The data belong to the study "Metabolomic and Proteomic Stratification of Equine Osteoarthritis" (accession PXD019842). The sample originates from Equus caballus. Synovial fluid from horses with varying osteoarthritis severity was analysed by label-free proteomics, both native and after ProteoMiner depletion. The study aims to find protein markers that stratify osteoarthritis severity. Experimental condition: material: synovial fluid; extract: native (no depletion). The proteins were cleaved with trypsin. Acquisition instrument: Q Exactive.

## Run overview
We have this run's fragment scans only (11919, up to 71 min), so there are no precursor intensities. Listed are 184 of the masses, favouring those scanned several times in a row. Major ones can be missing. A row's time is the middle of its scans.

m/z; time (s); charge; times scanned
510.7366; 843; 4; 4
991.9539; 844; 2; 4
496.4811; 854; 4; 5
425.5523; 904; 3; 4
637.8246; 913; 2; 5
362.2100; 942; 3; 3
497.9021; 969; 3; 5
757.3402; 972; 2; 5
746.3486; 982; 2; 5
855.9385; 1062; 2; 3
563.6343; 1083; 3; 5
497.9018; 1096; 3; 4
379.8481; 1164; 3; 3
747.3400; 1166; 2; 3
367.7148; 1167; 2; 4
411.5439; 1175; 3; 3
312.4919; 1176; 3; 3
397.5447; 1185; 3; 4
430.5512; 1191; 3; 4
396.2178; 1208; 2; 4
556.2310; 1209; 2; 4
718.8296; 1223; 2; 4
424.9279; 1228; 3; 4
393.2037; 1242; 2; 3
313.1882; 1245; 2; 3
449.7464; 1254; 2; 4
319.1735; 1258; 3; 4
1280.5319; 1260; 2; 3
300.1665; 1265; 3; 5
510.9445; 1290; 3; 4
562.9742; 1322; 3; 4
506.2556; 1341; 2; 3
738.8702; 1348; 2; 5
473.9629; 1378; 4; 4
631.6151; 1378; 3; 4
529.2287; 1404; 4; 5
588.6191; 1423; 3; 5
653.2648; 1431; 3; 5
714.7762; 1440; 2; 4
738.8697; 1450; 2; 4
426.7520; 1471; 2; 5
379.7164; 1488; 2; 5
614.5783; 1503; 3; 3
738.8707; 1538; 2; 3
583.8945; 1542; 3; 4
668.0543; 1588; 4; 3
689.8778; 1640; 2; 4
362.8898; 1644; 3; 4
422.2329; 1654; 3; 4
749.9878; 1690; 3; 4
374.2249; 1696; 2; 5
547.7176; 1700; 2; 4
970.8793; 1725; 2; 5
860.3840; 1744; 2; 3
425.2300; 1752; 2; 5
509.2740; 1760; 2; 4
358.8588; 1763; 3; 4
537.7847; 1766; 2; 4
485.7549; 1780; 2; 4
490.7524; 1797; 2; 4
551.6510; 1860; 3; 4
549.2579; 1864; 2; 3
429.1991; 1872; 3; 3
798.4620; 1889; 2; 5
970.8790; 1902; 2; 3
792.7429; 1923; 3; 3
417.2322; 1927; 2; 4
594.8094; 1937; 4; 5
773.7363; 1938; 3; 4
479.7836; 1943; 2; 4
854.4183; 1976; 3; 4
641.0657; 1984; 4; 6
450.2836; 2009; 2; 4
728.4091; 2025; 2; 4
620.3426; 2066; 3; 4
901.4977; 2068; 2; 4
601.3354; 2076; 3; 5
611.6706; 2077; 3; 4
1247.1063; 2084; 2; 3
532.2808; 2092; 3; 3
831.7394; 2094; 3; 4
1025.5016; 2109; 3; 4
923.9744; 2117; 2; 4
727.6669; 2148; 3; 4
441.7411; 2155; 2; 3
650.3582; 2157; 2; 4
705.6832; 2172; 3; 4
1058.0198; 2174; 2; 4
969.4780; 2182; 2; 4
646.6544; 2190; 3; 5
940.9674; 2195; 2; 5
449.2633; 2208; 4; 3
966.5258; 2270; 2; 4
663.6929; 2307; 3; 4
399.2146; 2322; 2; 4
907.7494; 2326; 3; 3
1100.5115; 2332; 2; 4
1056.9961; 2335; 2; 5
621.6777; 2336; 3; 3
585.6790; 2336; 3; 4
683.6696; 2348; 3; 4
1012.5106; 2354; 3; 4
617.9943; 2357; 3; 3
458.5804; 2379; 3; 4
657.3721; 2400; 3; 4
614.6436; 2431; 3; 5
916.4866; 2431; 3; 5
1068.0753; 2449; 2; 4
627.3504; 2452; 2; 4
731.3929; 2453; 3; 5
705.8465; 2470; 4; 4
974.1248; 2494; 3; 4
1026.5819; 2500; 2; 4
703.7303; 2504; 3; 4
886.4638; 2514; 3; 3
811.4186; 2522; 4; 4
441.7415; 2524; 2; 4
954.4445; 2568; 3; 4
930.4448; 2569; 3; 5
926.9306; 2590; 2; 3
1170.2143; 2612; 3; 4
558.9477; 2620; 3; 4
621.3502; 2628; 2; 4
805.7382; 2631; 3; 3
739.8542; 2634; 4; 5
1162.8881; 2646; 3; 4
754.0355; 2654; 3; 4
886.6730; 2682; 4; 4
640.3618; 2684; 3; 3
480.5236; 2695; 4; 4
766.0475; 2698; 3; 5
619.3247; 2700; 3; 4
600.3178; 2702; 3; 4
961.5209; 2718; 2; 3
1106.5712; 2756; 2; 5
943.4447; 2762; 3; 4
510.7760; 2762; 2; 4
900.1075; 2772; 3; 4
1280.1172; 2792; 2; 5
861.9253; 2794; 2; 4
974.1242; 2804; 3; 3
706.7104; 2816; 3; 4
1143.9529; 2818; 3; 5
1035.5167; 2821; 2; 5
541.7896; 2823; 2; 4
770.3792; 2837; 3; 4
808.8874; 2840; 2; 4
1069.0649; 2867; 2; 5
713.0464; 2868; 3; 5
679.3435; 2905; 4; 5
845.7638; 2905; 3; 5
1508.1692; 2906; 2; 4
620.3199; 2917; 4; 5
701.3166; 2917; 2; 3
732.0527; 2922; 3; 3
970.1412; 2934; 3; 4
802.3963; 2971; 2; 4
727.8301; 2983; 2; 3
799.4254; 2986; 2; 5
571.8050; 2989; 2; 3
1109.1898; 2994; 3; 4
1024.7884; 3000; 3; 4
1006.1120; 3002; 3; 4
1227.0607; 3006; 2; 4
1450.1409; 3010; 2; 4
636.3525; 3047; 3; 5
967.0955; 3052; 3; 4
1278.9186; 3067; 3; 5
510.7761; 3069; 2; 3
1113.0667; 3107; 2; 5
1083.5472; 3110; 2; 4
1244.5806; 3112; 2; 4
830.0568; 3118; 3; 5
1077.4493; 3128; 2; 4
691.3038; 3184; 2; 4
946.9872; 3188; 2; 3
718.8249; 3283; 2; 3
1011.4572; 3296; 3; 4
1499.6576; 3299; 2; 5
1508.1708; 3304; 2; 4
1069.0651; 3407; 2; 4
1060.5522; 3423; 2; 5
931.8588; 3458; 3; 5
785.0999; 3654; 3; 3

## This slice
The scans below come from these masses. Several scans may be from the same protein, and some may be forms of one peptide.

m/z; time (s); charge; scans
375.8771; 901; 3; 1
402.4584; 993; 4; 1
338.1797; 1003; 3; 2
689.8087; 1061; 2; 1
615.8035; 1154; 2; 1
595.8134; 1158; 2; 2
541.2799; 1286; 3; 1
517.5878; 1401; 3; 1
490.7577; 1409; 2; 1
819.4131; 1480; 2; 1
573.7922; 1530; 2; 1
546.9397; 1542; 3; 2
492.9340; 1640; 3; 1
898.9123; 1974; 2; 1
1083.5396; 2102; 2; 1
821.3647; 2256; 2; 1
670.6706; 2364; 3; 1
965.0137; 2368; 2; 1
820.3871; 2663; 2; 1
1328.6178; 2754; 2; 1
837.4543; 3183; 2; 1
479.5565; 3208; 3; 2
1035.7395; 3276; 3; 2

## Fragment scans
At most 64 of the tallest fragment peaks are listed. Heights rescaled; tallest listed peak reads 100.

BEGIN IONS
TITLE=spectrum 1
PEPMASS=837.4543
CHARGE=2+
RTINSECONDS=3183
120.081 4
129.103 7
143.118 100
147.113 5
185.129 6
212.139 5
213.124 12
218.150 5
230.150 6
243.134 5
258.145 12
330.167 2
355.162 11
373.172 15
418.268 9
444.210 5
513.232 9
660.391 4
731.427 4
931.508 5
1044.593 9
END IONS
Best match: [Carbamidomethyl]-LSDASVLEAALESLAK - 70%; else other - 30%
Fragment ions:
129.103	y1-H2O
143.118	a1
147.113	y1
185.129	internal AL
218.150	y2
230.150	a2
243.134	internal LE
258.145	b2
330.167	internal LES
355.162	b3-H2O
373.172	b3
418.268	y4
444.210	b4
513.232	b5-H2O
660.391	y6
731.427	y7
931.508	y9
1044.593	y10

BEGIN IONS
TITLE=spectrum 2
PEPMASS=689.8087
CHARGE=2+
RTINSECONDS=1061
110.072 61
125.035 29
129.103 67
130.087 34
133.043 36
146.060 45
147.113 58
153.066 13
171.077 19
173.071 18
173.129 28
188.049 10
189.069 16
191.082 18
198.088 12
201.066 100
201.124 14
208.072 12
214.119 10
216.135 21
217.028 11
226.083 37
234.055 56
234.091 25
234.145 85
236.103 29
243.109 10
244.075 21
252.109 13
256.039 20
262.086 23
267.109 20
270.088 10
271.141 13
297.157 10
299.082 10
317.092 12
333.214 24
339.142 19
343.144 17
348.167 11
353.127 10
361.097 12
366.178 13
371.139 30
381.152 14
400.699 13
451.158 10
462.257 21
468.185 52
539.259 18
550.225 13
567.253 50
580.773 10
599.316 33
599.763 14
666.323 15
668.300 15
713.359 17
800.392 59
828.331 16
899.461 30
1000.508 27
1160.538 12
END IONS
Best match: W[Dioxidation]C[Carbamidomethyl]TVSNHEVSK - 90%
Fragment ions:
110.072	H immonium
129.103	y1-H2O
130.087	y1-NH3
133.043	C(cam) immonium
147.113	y1
191.082	a1
216.135	y2-H2O
234.145	y2
333.214	y3
339.142	internal SNH
348.167	internal HEV-H2O
361.097	b2-H2O
366.178	internal HEV
381.152	internal NHE
400.699	y7++
462.257	y4
468.185	internal SNHE
580.773	y10++
599.316	y5
713.359	y6
800.392	y7
899.461	y8
1000.508	y9
1160.538	y10

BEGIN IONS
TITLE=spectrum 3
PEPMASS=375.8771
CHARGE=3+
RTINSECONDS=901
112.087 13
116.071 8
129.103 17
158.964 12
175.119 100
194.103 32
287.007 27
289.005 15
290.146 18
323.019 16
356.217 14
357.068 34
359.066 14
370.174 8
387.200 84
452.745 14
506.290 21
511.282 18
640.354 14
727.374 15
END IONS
Best match: NKRPSGVPDR - 99%
Fragment ions:
112.087	R-NH3 immonium
175.119	y1
194.103	y3++
290.146	y2
370.174	y3-NH3
387.200	y3
506.290	y9++
640.354	b6
727.374	y7

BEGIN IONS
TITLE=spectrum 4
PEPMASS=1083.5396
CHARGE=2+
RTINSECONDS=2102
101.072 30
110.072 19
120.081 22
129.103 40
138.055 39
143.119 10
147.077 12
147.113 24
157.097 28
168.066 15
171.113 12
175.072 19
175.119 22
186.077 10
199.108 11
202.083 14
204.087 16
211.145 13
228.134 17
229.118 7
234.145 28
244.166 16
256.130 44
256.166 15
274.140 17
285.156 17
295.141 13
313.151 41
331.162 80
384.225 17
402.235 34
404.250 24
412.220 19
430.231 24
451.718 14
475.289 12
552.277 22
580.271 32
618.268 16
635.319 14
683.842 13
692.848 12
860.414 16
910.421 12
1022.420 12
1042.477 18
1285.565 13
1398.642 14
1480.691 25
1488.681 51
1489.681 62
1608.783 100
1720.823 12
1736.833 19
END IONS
Best match: SSVGVQPILNEHTFC[Carbamidomethyl]AGLSK with a sodium ion in place of a proton (+21.982 Da); the site is not settled - 90%
Fragment ions:
101.072	Q immonium
110.072	H immonium
120.081	F immonium
129.103	y1-H2O
143.119	internal GL-CO
147.077	a2
147.113	y1
157.097	internal VG
171.113	internal GL
175.072	b2
211.145	internal PI
228.134	internal VQ
234.145	y2
256.130	b3-H2O
256.166	internal VGV
274.140	b3
285.156	internal GVQ
313.151	b4-H2O
331.162	b4
384.225	internal VGVQ
402.235	a5
404.250	y4
412.220	b5-H2O
430.231	b5
475.289	y5
635.319	y6
683.842	b13-H2O++
692.848	b13++
860.414	y15-NH3++
910.421	b17++
1285.565	y11
1398.642	y12
1608.783	y14
1736.833	y15

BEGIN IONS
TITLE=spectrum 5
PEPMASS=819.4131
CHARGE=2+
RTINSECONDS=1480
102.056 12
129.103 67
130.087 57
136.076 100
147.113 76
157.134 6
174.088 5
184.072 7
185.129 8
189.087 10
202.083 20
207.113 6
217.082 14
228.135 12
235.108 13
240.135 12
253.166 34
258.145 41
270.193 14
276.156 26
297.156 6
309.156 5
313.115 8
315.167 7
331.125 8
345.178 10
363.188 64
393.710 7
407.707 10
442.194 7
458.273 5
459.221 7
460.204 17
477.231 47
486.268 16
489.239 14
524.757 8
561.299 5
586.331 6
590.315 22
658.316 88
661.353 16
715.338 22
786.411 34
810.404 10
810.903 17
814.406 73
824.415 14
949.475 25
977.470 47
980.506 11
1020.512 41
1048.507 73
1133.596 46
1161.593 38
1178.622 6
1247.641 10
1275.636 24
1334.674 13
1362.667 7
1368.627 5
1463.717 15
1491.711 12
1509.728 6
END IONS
Best match: LRSEGDGVYALNSEK - 99%
Fragment ions:
102.056	E immonium
129.103	y1-H2O
130.087	y1-NH3
136.076	Y immonium
147.113	y1
157.134	internal AL-CO
174.088	internal NS-CO
184.072	internal NS-H2O
185.129	internal AL
189.087	internal SE-CO
202.083	internal NS
207.113	internal YA-CO
217.082	internal SE
228.135	internal LN
235.108	internal YA
253.166	b2-NH3
258.145	y2-H2O
270.193	b2
276.156	y2
297.156	internal LNS-H2O
313.115	internal NSE-H2O
315.167	internal LNS
331.125	internal NSE
345.178	y3-H2O
363.188	y3
407.707	b8++
458.273	a4
459.221	y4-H2O
460.204	y4-NH3
477.231	y4
486.268	b4
489.239	b9++
524.757	b10++
590.315	y5
658.316	b6
661.353	y6
715.338	b7
786.411	a8
810.404	precursor-H2O++
810.903	precursor-NH3++
814.406	b8
824.415	y7
949.475	a9
977.470	b9
980.506	y9
1020.512	a10
1048.507	b10
1133.596	a11
1161.593	b11
1247.641	a12
1275.636	b12
1334.674	a13
1362.667	b13
1368.627	y13
1463.717	a14
1491.711	b14

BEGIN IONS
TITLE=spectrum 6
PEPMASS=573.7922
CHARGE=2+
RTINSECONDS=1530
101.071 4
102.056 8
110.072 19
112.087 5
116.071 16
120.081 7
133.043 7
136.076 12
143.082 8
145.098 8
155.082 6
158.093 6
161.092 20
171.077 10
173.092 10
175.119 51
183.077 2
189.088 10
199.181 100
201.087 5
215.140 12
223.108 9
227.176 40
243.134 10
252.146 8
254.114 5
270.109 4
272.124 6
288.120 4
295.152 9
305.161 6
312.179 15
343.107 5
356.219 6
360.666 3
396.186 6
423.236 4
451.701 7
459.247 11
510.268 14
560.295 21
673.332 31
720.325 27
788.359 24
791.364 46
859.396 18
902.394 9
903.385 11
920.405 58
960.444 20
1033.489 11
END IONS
Best match: LLEAC[Carbamidomethyl]TFHR - 99%
Fragment ions:
102.056	E immonium
110.072	H immonium
112.087	R-NH3 immonium
120.081	F immonium
133.043	C(cam) immonium
158.093	y1-NH3
173.092	internal EA-CO
175.119	y1
183.077	internal EA-H2O
199.181	a2
201.087	internal EA
215.140	internal LE-CO
227.176	b2
243.134	internal LE
295.152	y2-NH3
312.179	y2
356.219	b3
360.666	y5++
396.186	y6++
451.701	y7-H2O++
459.247	y3
560.295	y4
720.325	y5
791.364	y6
902.394	y7-H2O
903.385	y7-NH3
920.405	y7
1033.489	y8
Likely also present: TSTADYSTFR [z=2] - b2 189.088, y3 423.236, y4 510.268, y5 673.332, y6 788.359, y7 859.396, y8 960.444

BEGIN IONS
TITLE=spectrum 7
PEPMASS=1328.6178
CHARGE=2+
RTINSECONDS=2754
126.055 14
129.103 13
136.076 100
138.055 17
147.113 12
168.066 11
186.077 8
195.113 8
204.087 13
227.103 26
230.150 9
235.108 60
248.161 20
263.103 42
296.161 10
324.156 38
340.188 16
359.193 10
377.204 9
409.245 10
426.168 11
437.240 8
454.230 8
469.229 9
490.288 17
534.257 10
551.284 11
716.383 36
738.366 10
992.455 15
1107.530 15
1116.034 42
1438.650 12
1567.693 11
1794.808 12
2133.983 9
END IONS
Best match: DFYPPEINIEWQSNGQPELETK with a sodium ion in place of a proton (+21.982 Da); the site is not settled - 90%
Fragment ions:
129.103	y1-H2O
136.076	Y immonium
147.113	y1
195.113	internal PP
227.103	internal PE
230.150	y2-H2O
235.108	a2
248.161	y2
263.103	b2
324.156	internal PPE
340.188	internal PEI
359.193	y3-H2O
377.204	y3
426.168	b3
437.240	internal PPEI
454.230	internal PEIN
490.288	y4
551.284	internal PPEIN
738.366	y6
1107.530	y19-NH3++
1116.034	y19++
1438.650	y12
1567.693	y13

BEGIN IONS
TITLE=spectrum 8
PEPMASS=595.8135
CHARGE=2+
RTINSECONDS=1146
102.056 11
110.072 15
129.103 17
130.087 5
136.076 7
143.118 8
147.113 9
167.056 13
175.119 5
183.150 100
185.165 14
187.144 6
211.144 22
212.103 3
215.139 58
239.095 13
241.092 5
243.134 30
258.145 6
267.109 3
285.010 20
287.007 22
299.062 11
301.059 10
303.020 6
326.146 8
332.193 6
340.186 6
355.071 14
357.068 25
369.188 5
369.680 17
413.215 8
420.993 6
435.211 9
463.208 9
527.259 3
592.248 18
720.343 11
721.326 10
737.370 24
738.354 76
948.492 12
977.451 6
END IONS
Best match: IEPIPNNHQ[Deamidated]K - 85%; else IEPIPDNHQK - 5%
Fragment ions (best match):
102.056	E immonium
110.072	H immonium
129.103	y1-H2O
130.087	y1-NH3
147.113	y1
215.139	a2
243.134	b2
258.145	y2-H2O
326.146	internal PNN
340.186	b3
369.680	y6++
413.215	y3
463.208	internal PNNH
527.259	y4
592.248	internal PNNHQ[Deamidated]
721.326	y6-NH3
738.354	y6
948.492	y8

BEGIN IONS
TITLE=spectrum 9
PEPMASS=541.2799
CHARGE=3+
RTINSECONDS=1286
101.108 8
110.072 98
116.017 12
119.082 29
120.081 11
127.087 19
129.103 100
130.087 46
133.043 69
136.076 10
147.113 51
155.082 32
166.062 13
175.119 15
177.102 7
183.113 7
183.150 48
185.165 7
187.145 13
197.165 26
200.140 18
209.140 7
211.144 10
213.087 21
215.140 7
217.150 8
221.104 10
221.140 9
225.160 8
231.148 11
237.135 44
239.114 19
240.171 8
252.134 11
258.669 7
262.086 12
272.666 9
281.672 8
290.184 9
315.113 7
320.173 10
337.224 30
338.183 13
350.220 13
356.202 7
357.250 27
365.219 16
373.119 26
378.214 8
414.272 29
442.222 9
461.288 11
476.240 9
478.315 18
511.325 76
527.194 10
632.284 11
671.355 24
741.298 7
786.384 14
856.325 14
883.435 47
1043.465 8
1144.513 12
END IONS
Best match: KIVHTC[Carbamidomethyl]PDC[Carbamidomethyl]PGPIK - 99%
Fragment ions:
101.108	a1
110.072	H immonium
127.087	internal PG-CO
129.103	y1-H2O
130.087	y1-NH3
133.043	C(cam) immonium
147.113	y1
155.082	internal PG
183.150	internal PI-CO
209.140	internal VH-CO
211.144	internal PI
213.087	internal PD
221.104	internal HT-H2O
225.160	b2-NH3
231.148	b4-NH3++
237.135	internal VH
239.114	internal HT
252.134	internal PGP
262.086	internal TC[Carbamidomethyl]
281.672	b5-NH3++
290.184	b5++
315.113	internal C[Carbamidomethyl]PG
320.173	internal VHT-H2O
338.183	internal VHT
350.220	internal IVH
357.250	y3
365.219	internal PGPI
373.119	internal C[Carbamidomethyl]PD
414.272	y4
442.222	y8++
461.288	b4-NH3
476.240	b8++
478.315	b4
511.325	y5
527.194	internal PDC[Carbamidomethyl]PG
632.284	y11-H2O++
671.355	y6
786.384	y7
883.435	y8
1043.465	y9
1144.513	y10

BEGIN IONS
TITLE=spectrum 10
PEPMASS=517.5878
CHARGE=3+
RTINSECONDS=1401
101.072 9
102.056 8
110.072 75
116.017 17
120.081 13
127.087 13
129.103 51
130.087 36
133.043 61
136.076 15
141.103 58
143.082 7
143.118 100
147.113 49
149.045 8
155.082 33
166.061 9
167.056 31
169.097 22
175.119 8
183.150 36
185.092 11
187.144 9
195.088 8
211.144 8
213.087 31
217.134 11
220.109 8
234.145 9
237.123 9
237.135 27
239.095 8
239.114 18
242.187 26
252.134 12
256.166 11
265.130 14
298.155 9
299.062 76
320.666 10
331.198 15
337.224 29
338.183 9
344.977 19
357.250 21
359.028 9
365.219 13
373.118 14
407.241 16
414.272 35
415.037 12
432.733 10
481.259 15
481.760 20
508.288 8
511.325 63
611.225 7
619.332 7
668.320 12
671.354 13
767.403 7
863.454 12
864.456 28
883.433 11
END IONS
Compared with scan 9, the neutral mass is about 71.08 Da lighter. The peaks in common include scan 9's y1, y3, y4, y5, y6 and y8. Shifted by that mass: that scan's b4 to 407.241 (b3 here).
Best match: [Carbamidomethyl]-IVHTC[Carbamidomethyl]PDC[Carbamidomethyl]PGPIK - 55%; else IVH[Carbamidomethyl]TC[Carbamidomethyl]PDC[Carbamidomethyl]PGPIK - 20%; else other - 25%
Fragment ions (best match):
110.072	H immonium
129.103	y1-H2O
130.087	y1-NH3
133.043	C(cam) immonium
143.118	a1
147.113	y1
242.187	a2
252.134	internal PGP
256.166	y5++
338.183	internal VHT
357.250	y3
365.219	internal PGPI
373.118	internal C[Carbamidomethyl]PD
407.241	b3
414.272	y4
508.288	b4
511.325	y5
668.320	b5
671.354	y6
883.433	y8

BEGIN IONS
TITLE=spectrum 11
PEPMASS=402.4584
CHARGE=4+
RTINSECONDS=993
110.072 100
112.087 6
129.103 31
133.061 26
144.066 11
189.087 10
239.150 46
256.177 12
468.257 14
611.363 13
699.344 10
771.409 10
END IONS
Best match: VRPDSSGHGNTRPIN - 90%
Fragment ions:
110.072	H immonium
112.087	R-NH3 immonium
133.061	y1
239.150	b2-NH3
256.177	b2
468.257	b4
699.344	b7
771.409	y7

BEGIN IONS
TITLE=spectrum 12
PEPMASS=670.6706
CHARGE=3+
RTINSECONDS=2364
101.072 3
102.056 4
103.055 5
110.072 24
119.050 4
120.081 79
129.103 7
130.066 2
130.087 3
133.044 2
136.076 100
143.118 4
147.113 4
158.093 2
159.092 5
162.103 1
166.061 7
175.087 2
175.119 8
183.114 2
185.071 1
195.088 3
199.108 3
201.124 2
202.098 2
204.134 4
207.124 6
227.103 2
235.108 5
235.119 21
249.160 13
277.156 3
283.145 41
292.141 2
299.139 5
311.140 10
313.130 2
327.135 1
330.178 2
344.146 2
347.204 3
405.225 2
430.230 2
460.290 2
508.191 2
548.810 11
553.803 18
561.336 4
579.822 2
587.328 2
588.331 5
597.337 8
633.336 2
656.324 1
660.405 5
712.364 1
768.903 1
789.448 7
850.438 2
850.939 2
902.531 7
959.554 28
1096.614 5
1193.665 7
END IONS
Best match: FYYIDDPHGLEVTITAR - 75%; else other - 25%
Fragment ions:
102.056	E immonium
110.072	H immonium
120.081	F immonium
136.076	Y immonium
158.093	y1-NH3
175.119	y1
183.114	internal VT-H2O
195.088	internal HG
201.124	internal VT
207.124	internal PH-CO
235.119	internal PH
249.160	internal YI-CO
277.156	internal YI
283.145	a2
292.141	internal PHG
299.139	internal YY-CO
311.140	b2
327.135	internal YY
330.178	y3-NH3
344.146	internal IDD
347.204	y3
405.225	internal PHGL
460.290	y4
548.810	y10++
561.336	y5
588.331	y11-H2O++
597.337	y11++
633.336	internal PHGLEV
660.405	y6
712.364	y13++
768.903	y14++
789.448	y7
850.438	y15++
850.939	y15++ isotope
902.531	y8
959.554	y9
1096.614	y10
1193.665	y11

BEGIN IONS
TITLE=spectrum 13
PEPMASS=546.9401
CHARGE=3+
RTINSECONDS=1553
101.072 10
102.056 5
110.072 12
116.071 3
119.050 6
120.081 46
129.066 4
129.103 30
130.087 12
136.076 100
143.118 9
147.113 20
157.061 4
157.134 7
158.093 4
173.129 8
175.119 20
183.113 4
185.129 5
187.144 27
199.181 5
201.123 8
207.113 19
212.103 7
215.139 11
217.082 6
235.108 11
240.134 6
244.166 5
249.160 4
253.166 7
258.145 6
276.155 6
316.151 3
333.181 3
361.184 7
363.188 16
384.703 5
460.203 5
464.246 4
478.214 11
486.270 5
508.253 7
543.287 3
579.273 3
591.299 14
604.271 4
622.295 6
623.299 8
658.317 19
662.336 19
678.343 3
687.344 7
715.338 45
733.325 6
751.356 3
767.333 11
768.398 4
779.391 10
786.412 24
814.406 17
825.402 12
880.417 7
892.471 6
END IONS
Relative to scan 5, this peptide measures about 0.99 Da heavier. The peaks in common include scan 5's b4, b6, b7, b8, y1, y2 and y3. Shifted by that mass: that scan's y4 to 478.214, y5 to 591.299, y6 to 662.336, y7 to 825.402.
Best match: LRSEGDGVYALN[Deamidated]SEK - 99%
Fragment ions:
102.056	E immonium
129.103	y1-H2O
130.087	y1-NH3
136.076	Y immonium
147.113	y1
157.134	internal AL-CO
185.129	internal AL
207.113	internal YA-CO
217.082	internal SE
235.108	internal YA
253.166	b2-NH3
258.145	y2-H2O
276.155	y2
316.151	internal LN[Deamidated]S
363.188	y3
460.203	y4-H2O
478.214	y4
486.270	b4
543.287	b5
591.299	y5
658.317	b6
662.336	y6
687.344	a7
715.338	b7
786.412	a8
814.406	b8
825.402	y7

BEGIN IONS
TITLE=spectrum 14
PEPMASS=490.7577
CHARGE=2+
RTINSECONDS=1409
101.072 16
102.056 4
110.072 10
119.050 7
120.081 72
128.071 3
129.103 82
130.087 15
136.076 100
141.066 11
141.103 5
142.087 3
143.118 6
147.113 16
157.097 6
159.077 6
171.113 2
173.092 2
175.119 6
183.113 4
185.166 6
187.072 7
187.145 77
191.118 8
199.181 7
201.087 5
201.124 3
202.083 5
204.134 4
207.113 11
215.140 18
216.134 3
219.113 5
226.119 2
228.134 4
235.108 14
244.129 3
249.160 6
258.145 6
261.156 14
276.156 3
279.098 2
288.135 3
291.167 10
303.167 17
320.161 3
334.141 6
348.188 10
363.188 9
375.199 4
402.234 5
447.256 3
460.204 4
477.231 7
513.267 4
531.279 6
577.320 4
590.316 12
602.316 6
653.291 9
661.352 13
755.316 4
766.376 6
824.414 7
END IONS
Compared with scan 5, the neutral mass is about 657.31 Da lighter. Shared peaks include scan 5's y1, y2, y3, y4, y5, y6 and y7. Moved by the same mass: scan 5's b8 to 157.097 (b2 here), b9 to 320.161 (b3 here).
Best match: GVYALNSEK - 99%
Fragment ions:
102.056	E immonium
129.103	a2
130.087	y1-NH3
136.076	Y immonium
147.113	y1
157.097	b2
258.145	y2-H2O
276.156	y2
320.161	b3
363.188	y3
460.204	y4-NH3
477.231	y4
590.316	y5
661.352	y6
824.414	y7

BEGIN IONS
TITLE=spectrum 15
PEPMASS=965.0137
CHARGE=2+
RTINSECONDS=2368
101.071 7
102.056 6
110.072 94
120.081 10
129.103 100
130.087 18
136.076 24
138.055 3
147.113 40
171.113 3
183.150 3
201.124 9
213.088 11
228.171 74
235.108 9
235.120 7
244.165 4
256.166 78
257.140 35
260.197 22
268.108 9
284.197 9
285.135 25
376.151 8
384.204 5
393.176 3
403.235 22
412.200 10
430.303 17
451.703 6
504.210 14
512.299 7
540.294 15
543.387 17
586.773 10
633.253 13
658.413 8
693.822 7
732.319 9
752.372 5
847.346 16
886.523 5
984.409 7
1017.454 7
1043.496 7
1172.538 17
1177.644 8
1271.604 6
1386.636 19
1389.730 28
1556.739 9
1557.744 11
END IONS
Best match: [Carbamidomethyl]-VVFHPDYQEVDIGLIK - 55%; else other - 45%
Fragment ions:
101.071	Q immonium
102.056	E immonium
110.072	H immonium
120.081	F immonium
129.103	a1
130.087	y1-NH3
136.076	Y immonium
147.113	y1
171.113	internal IG
213.088	internal PD
228.171	a2
235.120	internal HP
256.166	b2
257.140	internal FH-CO
260.197	y2
284.197	internal IGL
285.135	internal FH
376.151	internal PDY
384.204	internal VFH
403.235	b3
430.303	y4
504.210	internal PDYQ
512.299	a4
540.294	b4
543.387	y5
586.773	b9++
633.253	internal PDYQE
658.413	y6
693.822	b11++
732.319	internal PDYQEV
752.372	b6
886.523	y8
1043.496	b8
1172.538	b9
1177.644	y10
1271.604	b10
1386.636	b11
1389.730	y12
1556.739	b13
1557.744	b13 isotope

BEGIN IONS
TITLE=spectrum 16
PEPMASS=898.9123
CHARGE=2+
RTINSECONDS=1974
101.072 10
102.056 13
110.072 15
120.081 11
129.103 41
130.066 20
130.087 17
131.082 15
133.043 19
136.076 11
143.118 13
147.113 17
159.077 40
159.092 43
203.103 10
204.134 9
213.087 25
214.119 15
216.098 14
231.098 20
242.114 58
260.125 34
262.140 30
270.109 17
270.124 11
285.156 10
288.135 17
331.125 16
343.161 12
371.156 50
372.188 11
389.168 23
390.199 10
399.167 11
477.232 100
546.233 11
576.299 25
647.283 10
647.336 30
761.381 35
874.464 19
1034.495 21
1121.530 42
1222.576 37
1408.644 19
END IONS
Best match: TGTEWTSC[Carbamidomethyl]INAVSQDK - 99%
Fragment ions:
101.072	Q immonium
102.056	E immonium
129.103	y1-H2O
130.087	y1-NH3
131.082	a2
133.043	C(cam) immonium
147.113	y1
159.077	b2
159.092	W immonium
203.103	internal TE-CO
213.087	internal TE-H2O
216.098	internal SQ
231.098	internal TE
242.114	b3-H2O
260.125	b3
262.140	y2
270.124	internal WT-H2O
285.156	internal NAV
288.135	internal WT
331.125	internal SQD
371.156	b4-H2O
372.188	y3-H2O
389.168	b4
390.199	y3
477.232	y4
576.299	y5
647.336	y6
761.381	y7
874.464	y8
1034.495	y9
1121.530	y10
1222.576	y11
1408.644	y12

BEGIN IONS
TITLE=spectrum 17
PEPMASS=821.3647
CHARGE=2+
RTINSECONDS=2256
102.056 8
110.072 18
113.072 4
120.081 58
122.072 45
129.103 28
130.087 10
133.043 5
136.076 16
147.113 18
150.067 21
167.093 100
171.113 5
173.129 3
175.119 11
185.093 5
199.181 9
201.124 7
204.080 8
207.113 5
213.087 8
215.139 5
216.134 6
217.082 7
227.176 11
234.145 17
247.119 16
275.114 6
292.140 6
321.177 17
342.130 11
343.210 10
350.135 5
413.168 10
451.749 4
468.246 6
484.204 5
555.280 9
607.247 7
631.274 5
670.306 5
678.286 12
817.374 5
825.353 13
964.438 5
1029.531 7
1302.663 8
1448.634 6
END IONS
Best match: H[Carbamidomethyl]PDEAAFFDSFSSK - 45%; else [Carbamidomethyl]-HPDEAAFFDSFSSK - 25%; else other - 30%
Fragment ions (best match):
102.056	E immonium
110.072	H immonium
120.081	F immonium
129.103	y1-H2O
130.087	y1-NH3
147.113	y1
167.093	a1
185.093	internal PD-CO
213.087	internal PD
216.134	y2-H2O
234.145	y2
292.140	b2
321.177	y3
342.130	internal PDE
350.135	internal FDS
413.168	internal PDEA
468.246	y4
484.204	internal PDEAA
555.280	y5
607.247	b5
631.274	internal PDEAAF
670.306	y6
678.286	b6
817.374	y7
825.353	b7
964.438	y8

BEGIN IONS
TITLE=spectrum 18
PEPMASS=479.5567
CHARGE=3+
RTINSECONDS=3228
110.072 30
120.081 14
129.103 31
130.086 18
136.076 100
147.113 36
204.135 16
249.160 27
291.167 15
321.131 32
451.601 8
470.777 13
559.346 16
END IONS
Best match: VNGC[Carbamidomethyl]STPLGMESGK - 60%; else other - 40%
Fragment ions:
129.103	y1-H2O
130.086	y1-NH3
147.113	y1
204.135	y2
291.167	y3

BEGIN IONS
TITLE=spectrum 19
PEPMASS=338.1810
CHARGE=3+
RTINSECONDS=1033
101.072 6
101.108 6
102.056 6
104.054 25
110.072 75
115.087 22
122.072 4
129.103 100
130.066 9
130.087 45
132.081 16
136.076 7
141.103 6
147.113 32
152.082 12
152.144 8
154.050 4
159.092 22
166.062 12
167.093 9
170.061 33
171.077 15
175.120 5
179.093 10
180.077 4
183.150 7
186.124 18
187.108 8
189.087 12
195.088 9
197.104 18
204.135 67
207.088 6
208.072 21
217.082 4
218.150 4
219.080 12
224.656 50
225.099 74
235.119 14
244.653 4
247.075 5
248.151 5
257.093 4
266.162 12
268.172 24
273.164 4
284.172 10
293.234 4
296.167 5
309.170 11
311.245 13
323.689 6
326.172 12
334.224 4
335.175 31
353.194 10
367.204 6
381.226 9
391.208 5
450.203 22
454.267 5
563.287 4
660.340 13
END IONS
Best match: SHKPLDMGK - 99%
Fragment ions:
101.108	K immonium
104.054	M immonium
110.072	H immonium
129.103	y1-H2O
130.087	y1-NH3
147.113	y1
186.124	y2-H2O
187.108	y2-NH3
197.104	a2
204.135	y2
207.088	b2-H2O
219.080	internal DM-CO
225.099	b2
247.075	internal DM
266.162	internal HK
273.164	b5-H2O++
309.170	y8+++
326.172	internal PLD
335.175	y3
353.194	b3
450.203	y4
454.267	internal KPLD
563.287	y5
660.340	y6

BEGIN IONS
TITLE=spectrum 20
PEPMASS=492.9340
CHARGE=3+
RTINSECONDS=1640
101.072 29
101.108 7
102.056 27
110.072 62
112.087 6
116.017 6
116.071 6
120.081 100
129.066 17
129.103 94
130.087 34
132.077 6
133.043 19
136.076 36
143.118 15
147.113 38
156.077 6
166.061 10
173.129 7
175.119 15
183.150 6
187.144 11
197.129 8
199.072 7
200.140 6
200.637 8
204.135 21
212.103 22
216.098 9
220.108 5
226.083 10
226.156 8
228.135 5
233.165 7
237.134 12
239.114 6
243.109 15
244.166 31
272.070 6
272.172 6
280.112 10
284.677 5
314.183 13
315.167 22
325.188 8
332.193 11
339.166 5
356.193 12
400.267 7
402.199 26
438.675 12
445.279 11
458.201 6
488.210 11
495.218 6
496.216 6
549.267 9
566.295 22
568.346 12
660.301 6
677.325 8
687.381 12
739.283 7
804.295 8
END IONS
Best match: KASDFQLNQLQGK - 99%
Fragment ions:
101.072	Q immonium
101.108	a1
120.081	F immonium
129.103	y1-H2O
130.087	y1-NH3
147.113	y1
200.140	b2
204.135	y2
314.183	y3-H2O
315.167	y3-NH3
332.193	y3
339.166	b6++
356.193	internal QLN
402.199	b4
445.279	y4
549.267	b5
660.301	b6-NH3
677.325	b6
687.381	y6

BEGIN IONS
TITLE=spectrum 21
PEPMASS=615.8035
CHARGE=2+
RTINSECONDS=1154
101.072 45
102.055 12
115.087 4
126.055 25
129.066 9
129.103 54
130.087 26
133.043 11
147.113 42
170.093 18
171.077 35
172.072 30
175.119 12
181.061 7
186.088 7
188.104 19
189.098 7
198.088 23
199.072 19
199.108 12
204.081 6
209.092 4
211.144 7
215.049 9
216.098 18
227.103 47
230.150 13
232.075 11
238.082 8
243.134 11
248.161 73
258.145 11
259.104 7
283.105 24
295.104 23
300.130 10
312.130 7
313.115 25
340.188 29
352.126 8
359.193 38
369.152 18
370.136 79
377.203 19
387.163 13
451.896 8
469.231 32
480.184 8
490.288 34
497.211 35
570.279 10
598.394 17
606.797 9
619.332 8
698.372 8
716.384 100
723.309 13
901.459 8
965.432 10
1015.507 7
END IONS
Relative to scan 7, this peptide measures about 1425.63 Da lighter. The peaks in common include that scan's y1, y2, y3 and y4.
Best match: QSNGQPELETK - 99%
Fragment ions:
101.072	a1
102.055	E immonium
129.103	y1-H2O
130.087	y1-NH3
147.113	y1
172.072	internal NG
186.088	internal GQ
188.104	a2
198.088	b2-H2O
199.072	b2-NH3
199.108	internal PE-CO
209.092	internal PE-H2O
216.098	b2
227.103	internal PE
230.150	y2-H2O
243.134	internal EL
248.161	y2
259.104	internal SNG
300.130	internal NGQ
312.130	b3-H2O
313.115	b3-NH3
340.188	internal PEL
359.193	y3-H2O
369.152	b4-H2O
370.136	b4-NH3
377.203	y3
387.163	b4
469.231	internal PELE
490.288	y4
497.211	b5-H2O
570.279	internal PELET
606.797	precursor-H2O++
619.332	y5
698.372	y6-H2O
716.384	y6
723.309	b7-H2O
901.459	y8
965.432	b9-H2O
1015.507	y9

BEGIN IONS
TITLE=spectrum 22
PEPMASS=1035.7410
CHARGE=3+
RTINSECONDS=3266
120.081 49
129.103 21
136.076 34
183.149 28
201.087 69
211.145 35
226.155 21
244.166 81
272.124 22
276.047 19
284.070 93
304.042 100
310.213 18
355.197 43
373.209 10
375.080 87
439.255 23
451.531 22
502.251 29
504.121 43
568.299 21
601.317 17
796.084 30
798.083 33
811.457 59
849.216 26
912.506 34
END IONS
Best match: unassigned

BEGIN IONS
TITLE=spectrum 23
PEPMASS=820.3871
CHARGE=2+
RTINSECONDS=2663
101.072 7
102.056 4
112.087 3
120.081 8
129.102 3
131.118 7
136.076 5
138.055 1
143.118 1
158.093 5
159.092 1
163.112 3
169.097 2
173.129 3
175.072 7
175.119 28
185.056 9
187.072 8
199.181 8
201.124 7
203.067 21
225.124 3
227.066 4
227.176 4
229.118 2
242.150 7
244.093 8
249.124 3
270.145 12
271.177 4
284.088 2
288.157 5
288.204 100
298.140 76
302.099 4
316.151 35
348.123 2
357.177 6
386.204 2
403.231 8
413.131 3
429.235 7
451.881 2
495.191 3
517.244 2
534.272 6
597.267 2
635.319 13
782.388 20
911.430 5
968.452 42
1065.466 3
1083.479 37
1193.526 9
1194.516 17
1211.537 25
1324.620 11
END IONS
Best match: DSLLQDGEFTMDLR - 99%
Fragment ions:
101.072	Q immonium
102.056	E immonium
112.087	R-NH3 immonium
120.081	F immonium
158.093	y1-NH3
173.129	internal SL-CO
175.072	a2
175.119	y1
185.056	b2-H2O
187.072	internal GE
199.181	internal LL-CO
201.124	internal SL
203.067	b2
227.176	internal LL
229.118	internal DL
242.150	internal LQ
244.093	internal QD
249.124	internal FT
271.177	y2-NH3
284.088	internal DGE-H2O
288.157	a3
288.204	y2
298.140	b3-H2O
302.099	internal DGE
316.151	b3
348.123	internal TMD
357.177	internal LQD
386.204	y3-NH3
403.231	y3
429.235	b4
495.191	internal FTMD
517.244	y4-NH3
534.272	y4
597.267	y10-H2O++
635.319	y5
782.388	y6
911.430	y7
968.452	y8
1065.466	y9-H2O
1083.479	y9
1193.526	y10-H2O
1194.516	y10-NH3
1211.537	y10
1324.620	y11

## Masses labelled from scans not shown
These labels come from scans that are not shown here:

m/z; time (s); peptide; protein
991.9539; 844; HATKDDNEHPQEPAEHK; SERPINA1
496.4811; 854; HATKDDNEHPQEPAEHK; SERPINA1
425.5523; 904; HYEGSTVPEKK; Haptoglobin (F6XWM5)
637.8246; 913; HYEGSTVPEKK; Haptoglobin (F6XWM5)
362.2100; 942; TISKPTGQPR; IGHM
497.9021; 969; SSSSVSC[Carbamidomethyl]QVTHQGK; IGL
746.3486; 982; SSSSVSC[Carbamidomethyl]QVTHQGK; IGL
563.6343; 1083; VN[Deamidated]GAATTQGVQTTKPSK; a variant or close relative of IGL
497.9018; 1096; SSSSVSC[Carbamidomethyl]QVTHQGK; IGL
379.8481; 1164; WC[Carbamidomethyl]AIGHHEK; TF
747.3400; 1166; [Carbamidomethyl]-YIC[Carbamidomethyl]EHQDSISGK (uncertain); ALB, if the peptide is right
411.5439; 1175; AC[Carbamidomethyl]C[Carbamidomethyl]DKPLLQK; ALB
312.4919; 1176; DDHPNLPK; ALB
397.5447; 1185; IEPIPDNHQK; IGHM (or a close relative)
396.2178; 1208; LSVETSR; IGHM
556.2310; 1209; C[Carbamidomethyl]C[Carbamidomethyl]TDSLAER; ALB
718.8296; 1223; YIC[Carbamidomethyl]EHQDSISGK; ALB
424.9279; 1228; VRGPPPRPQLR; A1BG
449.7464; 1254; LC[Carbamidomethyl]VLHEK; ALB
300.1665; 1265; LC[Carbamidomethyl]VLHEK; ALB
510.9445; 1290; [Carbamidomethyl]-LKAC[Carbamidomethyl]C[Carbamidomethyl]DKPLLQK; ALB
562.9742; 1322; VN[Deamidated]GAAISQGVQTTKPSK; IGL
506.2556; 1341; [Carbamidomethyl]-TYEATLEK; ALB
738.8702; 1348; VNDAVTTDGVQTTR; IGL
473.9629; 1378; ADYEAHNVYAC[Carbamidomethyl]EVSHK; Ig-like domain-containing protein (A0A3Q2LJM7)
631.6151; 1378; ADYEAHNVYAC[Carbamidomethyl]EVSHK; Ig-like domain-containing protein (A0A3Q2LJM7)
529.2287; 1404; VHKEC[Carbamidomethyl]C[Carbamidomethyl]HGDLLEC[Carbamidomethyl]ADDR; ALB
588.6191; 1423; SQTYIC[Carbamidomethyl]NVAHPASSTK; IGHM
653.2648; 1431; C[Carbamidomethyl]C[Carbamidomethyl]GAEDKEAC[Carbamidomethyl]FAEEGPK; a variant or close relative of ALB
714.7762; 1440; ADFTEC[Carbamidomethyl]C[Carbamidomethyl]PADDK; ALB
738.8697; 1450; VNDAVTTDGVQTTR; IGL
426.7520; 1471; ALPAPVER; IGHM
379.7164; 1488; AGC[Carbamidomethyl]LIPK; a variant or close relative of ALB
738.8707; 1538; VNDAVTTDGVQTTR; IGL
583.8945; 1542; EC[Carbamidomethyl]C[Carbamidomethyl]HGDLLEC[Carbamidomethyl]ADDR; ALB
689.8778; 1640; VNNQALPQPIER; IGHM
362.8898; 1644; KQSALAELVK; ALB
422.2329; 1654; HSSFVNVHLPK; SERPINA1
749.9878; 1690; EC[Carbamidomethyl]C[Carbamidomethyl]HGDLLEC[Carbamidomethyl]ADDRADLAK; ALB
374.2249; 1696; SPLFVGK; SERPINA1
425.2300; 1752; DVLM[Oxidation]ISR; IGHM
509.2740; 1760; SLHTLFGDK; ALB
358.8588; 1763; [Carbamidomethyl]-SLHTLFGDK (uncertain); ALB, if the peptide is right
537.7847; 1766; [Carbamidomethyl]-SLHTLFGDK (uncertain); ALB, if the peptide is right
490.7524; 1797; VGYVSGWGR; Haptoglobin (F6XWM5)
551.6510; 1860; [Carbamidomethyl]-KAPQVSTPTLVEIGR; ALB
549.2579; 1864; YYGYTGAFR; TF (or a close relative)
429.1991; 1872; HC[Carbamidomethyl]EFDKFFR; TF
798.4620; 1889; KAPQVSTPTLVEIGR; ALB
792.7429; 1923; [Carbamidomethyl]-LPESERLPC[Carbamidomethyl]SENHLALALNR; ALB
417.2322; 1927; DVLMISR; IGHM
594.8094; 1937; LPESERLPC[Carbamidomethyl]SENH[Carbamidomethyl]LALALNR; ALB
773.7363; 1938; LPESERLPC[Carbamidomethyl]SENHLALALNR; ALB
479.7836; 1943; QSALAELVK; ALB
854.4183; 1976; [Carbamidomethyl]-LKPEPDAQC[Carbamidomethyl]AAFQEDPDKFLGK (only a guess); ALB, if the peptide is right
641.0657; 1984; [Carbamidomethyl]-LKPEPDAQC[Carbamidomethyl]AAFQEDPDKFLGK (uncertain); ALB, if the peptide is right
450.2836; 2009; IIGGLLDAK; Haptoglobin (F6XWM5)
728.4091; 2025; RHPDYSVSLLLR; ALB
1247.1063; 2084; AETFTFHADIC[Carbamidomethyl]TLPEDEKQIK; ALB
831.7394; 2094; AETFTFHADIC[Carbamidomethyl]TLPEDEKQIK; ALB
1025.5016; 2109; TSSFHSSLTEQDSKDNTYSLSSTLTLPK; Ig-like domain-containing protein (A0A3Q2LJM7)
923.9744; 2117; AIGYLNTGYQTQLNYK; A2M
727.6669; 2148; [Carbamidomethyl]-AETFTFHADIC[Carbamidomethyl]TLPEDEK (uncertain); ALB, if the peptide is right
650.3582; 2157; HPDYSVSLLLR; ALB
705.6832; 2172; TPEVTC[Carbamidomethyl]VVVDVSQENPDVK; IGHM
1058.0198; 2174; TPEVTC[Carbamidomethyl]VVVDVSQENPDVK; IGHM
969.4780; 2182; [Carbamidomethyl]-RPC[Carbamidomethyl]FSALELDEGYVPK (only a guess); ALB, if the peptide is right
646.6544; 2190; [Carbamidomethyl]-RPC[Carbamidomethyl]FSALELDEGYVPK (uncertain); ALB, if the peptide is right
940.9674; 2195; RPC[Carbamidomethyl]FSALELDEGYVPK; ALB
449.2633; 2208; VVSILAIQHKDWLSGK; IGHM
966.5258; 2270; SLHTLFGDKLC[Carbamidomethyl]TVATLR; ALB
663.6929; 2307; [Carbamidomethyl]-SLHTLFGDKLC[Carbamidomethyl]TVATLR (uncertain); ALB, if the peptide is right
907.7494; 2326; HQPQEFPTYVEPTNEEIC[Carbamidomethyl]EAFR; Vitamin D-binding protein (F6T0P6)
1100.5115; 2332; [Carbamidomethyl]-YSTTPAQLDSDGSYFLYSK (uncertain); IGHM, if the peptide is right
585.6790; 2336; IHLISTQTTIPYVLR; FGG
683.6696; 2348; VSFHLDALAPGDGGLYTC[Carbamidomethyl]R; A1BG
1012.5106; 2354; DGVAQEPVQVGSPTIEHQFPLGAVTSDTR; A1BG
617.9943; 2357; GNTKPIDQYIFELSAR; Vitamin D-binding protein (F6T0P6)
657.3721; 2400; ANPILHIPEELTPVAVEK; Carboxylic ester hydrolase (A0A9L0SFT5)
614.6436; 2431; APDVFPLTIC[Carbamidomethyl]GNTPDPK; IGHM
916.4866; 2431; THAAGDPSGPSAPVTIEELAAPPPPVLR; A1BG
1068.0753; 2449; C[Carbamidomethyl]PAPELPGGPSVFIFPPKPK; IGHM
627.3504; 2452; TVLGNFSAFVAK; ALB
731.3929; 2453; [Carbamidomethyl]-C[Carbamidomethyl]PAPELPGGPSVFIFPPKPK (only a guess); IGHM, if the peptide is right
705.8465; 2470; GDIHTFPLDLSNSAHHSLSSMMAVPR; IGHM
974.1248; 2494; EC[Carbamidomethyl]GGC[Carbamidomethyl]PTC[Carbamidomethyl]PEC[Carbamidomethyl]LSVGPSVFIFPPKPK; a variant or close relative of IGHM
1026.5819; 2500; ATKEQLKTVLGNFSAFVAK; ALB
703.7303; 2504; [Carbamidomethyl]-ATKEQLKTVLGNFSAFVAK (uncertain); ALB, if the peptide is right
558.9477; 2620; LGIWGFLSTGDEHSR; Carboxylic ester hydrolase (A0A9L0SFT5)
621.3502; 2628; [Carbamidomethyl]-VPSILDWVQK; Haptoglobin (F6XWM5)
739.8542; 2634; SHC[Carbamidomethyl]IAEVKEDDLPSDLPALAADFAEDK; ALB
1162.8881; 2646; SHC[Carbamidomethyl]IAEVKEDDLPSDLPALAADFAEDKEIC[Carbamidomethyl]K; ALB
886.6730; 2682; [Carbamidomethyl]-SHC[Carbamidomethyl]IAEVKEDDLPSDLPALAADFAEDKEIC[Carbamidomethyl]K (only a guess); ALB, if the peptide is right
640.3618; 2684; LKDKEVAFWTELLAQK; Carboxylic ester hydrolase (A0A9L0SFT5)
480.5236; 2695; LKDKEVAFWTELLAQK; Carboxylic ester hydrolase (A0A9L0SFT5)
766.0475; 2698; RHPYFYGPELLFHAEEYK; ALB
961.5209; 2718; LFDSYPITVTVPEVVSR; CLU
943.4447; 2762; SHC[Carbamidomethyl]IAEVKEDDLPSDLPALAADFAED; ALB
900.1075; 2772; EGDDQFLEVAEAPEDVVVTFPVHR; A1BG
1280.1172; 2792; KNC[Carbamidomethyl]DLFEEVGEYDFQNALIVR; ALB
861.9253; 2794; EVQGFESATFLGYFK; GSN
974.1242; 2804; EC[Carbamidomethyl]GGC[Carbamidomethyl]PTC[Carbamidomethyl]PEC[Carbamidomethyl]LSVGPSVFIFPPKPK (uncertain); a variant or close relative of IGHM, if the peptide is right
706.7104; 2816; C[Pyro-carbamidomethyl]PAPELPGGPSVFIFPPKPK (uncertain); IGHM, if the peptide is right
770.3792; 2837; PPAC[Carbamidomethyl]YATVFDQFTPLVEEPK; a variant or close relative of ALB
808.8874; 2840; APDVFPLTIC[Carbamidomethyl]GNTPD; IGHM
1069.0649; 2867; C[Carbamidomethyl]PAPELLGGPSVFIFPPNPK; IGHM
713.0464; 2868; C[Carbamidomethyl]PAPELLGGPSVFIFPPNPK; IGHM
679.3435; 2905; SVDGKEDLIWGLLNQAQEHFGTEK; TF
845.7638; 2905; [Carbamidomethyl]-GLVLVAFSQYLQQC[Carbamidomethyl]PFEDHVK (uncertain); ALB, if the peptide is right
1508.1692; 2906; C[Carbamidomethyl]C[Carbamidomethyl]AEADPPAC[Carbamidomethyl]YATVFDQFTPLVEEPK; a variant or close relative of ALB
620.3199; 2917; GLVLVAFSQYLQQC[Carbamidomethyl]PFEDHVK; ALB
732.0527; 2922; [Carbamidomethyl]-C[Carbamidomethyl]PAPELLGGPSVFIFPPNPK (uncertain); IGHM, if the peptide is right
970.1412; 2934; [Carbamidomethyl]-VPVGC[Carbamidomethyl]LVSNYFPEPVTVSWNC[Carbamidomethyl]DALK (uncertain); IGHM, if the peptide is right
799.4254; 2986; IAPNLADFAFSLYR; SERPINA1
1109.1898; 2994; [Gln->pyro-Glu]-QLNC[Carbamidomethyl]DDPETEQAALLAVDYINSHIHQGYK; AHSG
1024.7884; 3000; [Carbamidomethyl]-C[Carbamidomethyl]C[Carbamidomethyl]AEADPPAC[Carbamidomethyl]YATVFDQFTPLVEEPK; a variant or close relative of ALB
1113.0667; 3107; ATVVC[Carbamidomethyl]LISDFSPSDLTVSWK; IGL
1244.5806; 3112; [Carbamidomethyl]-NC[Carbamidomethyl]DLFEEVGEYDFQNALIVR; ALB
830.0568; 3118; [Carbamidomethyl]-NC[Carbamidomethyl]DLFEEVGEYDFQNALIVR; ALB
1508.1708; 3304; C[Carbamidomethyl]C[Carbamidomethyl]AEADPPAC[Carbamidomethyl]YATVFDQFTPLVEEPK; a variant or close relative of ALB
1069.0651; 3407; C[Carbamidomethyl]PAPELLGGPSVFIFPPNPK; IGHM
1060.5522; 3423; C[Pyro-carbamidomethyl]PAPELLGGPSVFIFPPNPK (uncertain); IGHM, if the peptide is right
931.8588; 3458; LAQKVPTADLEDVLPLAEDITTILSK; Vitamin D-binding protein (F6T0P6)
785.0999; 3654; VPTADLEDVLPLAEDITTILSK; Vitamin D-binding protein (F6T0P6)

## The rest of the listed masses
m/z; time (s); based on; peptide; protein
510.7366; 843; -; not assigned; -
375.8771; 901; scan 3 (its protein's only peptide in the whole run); NKRPSGVPDR; IGL (rests on one peptide)
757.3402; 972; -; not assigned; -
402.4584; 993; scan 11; VRPDSSGHGNTRPIN; FGA
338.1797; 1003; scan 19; SHKPLDMGK; C4a anaphylatoxin (A0A9L0R7H5)
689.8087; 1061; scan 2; W[Dioxidation]C[Carbamidomethyl]TVSNHEVSK; TF
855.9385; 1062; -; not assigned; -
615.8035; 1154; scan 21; QSNGQPELETK; IGHM
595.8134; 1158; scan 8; IEPIPNNHQ[Deamidated]K; IGHM
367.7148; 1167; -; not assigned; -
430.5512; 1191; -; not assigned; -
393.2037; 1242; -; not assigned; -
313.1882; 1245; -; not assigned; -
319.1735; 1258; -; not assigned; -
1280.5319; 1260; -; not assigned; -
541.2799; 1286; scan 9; KIVHTC[Carbamidomethyl]PDC[Carbamidomethyl]PGPIK; FETUB
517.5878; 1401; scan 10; [Carbamidomethyl]-IVHTC[Carbamidomethyl]PDC[Carbamidomethyl]PGPIK (uncertain); FETUB, if the peptide is right
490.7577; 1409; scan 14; GVYALNSEK; Haptoglobin (F6XWM5)
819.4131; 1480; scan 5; LRSEGDGVYALNSEK; Haptoglobin (F6XWM5)
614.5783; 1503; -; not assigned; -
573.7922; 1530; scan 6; LLEAC[Carbamidomethyl]TFHR; TF
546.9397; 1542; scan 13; LRSEGDGVYALN[Deamidated]SEK; Haptoglobin (F6XWM5)
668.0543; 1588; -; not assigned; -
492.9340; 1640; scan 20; KASDFQLNQLQGK; a variant or close relative of TF
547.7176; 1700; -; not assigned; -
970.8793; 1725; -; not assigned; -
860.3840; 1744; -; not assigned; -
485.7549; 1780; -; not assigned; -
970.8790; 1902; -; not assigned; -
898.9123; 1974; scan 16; TGTEWTSC[Carbamidomethyl]INAVSQDK; Complement C2 (A0A3Q2IDE0)
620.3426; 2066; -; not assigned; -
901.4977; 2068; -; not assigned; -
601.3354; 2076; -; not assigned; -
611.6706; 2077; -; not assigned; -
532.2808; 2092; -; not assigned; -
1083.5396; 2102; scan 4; SSVGVQPILNEHTFC[Carbamidomethyl]AGLSK with a sodium ion in place of a proton (+21.982 Da); the site is not settled; Haptoglobin (F6XWM5)
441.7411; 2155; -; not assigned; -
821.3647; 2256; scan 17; H[Carbamidomethyl]PDEAAFFDSFSSK (only a guess); FGA, if the peptide is right
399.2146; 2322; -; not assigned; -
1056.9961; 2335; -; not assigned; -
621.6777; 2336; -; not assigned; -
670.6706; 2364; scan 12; FYYIDDPHGLEVTITAR (uncertain); -
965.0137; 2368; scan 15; [Carbamidomethyl]-VVFHPDYQEVDIGLIK (uncertain); Haptoglobin (F6XWM5), if the peptide is right
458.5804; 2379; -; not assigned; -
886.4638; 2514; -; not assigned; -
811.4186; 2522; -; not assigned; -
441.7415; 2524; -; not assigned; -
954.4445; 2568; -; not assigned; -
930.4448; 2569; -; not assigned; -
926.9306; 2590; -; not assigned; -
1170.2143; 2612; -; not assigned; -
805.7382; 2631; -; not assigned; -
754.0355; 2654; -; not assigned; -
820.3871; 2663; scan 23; DSLLQDGEFTMDLR; PFN1
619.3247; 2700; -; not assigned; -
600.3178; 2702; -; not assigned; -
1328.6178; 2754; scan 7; DFYPPEINIEWQSNGQPELETK, carrying a sodium ion in place of a proton (+21.982 Da) at an undetermined site; IGHM
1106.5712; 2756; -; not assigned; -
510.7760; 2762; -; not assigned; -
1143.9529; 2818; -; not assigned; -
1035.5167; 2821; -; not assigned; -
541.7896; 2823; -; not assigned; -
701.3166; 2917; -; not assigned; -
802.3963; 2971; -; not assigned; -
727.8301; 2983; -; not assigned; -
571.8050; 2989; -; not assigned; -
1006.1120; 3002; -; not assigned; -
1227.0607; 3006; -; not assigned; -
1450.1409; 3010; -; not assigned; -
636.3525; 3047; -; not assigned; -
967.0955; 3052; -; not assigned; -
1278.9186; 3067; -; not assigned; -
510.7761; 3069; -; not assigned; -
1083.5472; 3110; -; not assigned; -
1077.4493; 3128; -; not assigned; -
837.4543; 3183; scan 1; [Carbamidomethyl]-LSDASVLEAALESLAK (uncertain); FETUB, if the peptide is right
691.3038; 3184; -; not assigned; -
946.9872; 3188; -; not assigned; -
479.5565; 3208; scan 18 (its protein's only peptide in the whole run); VNGC[Carbamidomethyl]STPLGMESGK (uncertain); Coagulation factor V (F7DZ01), if the peptide is right (rests on one peptide)
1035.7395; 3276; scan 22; not assigned; -
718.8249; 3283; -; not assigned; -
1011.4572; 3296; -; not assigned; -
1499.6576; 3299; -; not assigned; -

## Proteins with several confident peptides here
- Scans 2, 6 and 20: 3 peptides of Serotransferrin (TF, P27425) or of its close relatives.
- Scans 4, 5, 13 and 14: 3 peptides of Haptoglobin (LOC100067869, F6XWM5). These scans cover residues 77-91 and 286-305 of its 366 residues. Scan 15 may belong here too.
- Scans 7, 8 and 21: 3 peptides of Immunoglobulin heavy constant mu (IGHM, A0A3Q2I9S7). These scans cover residues 126-135 and 287-308 of its 453 residues.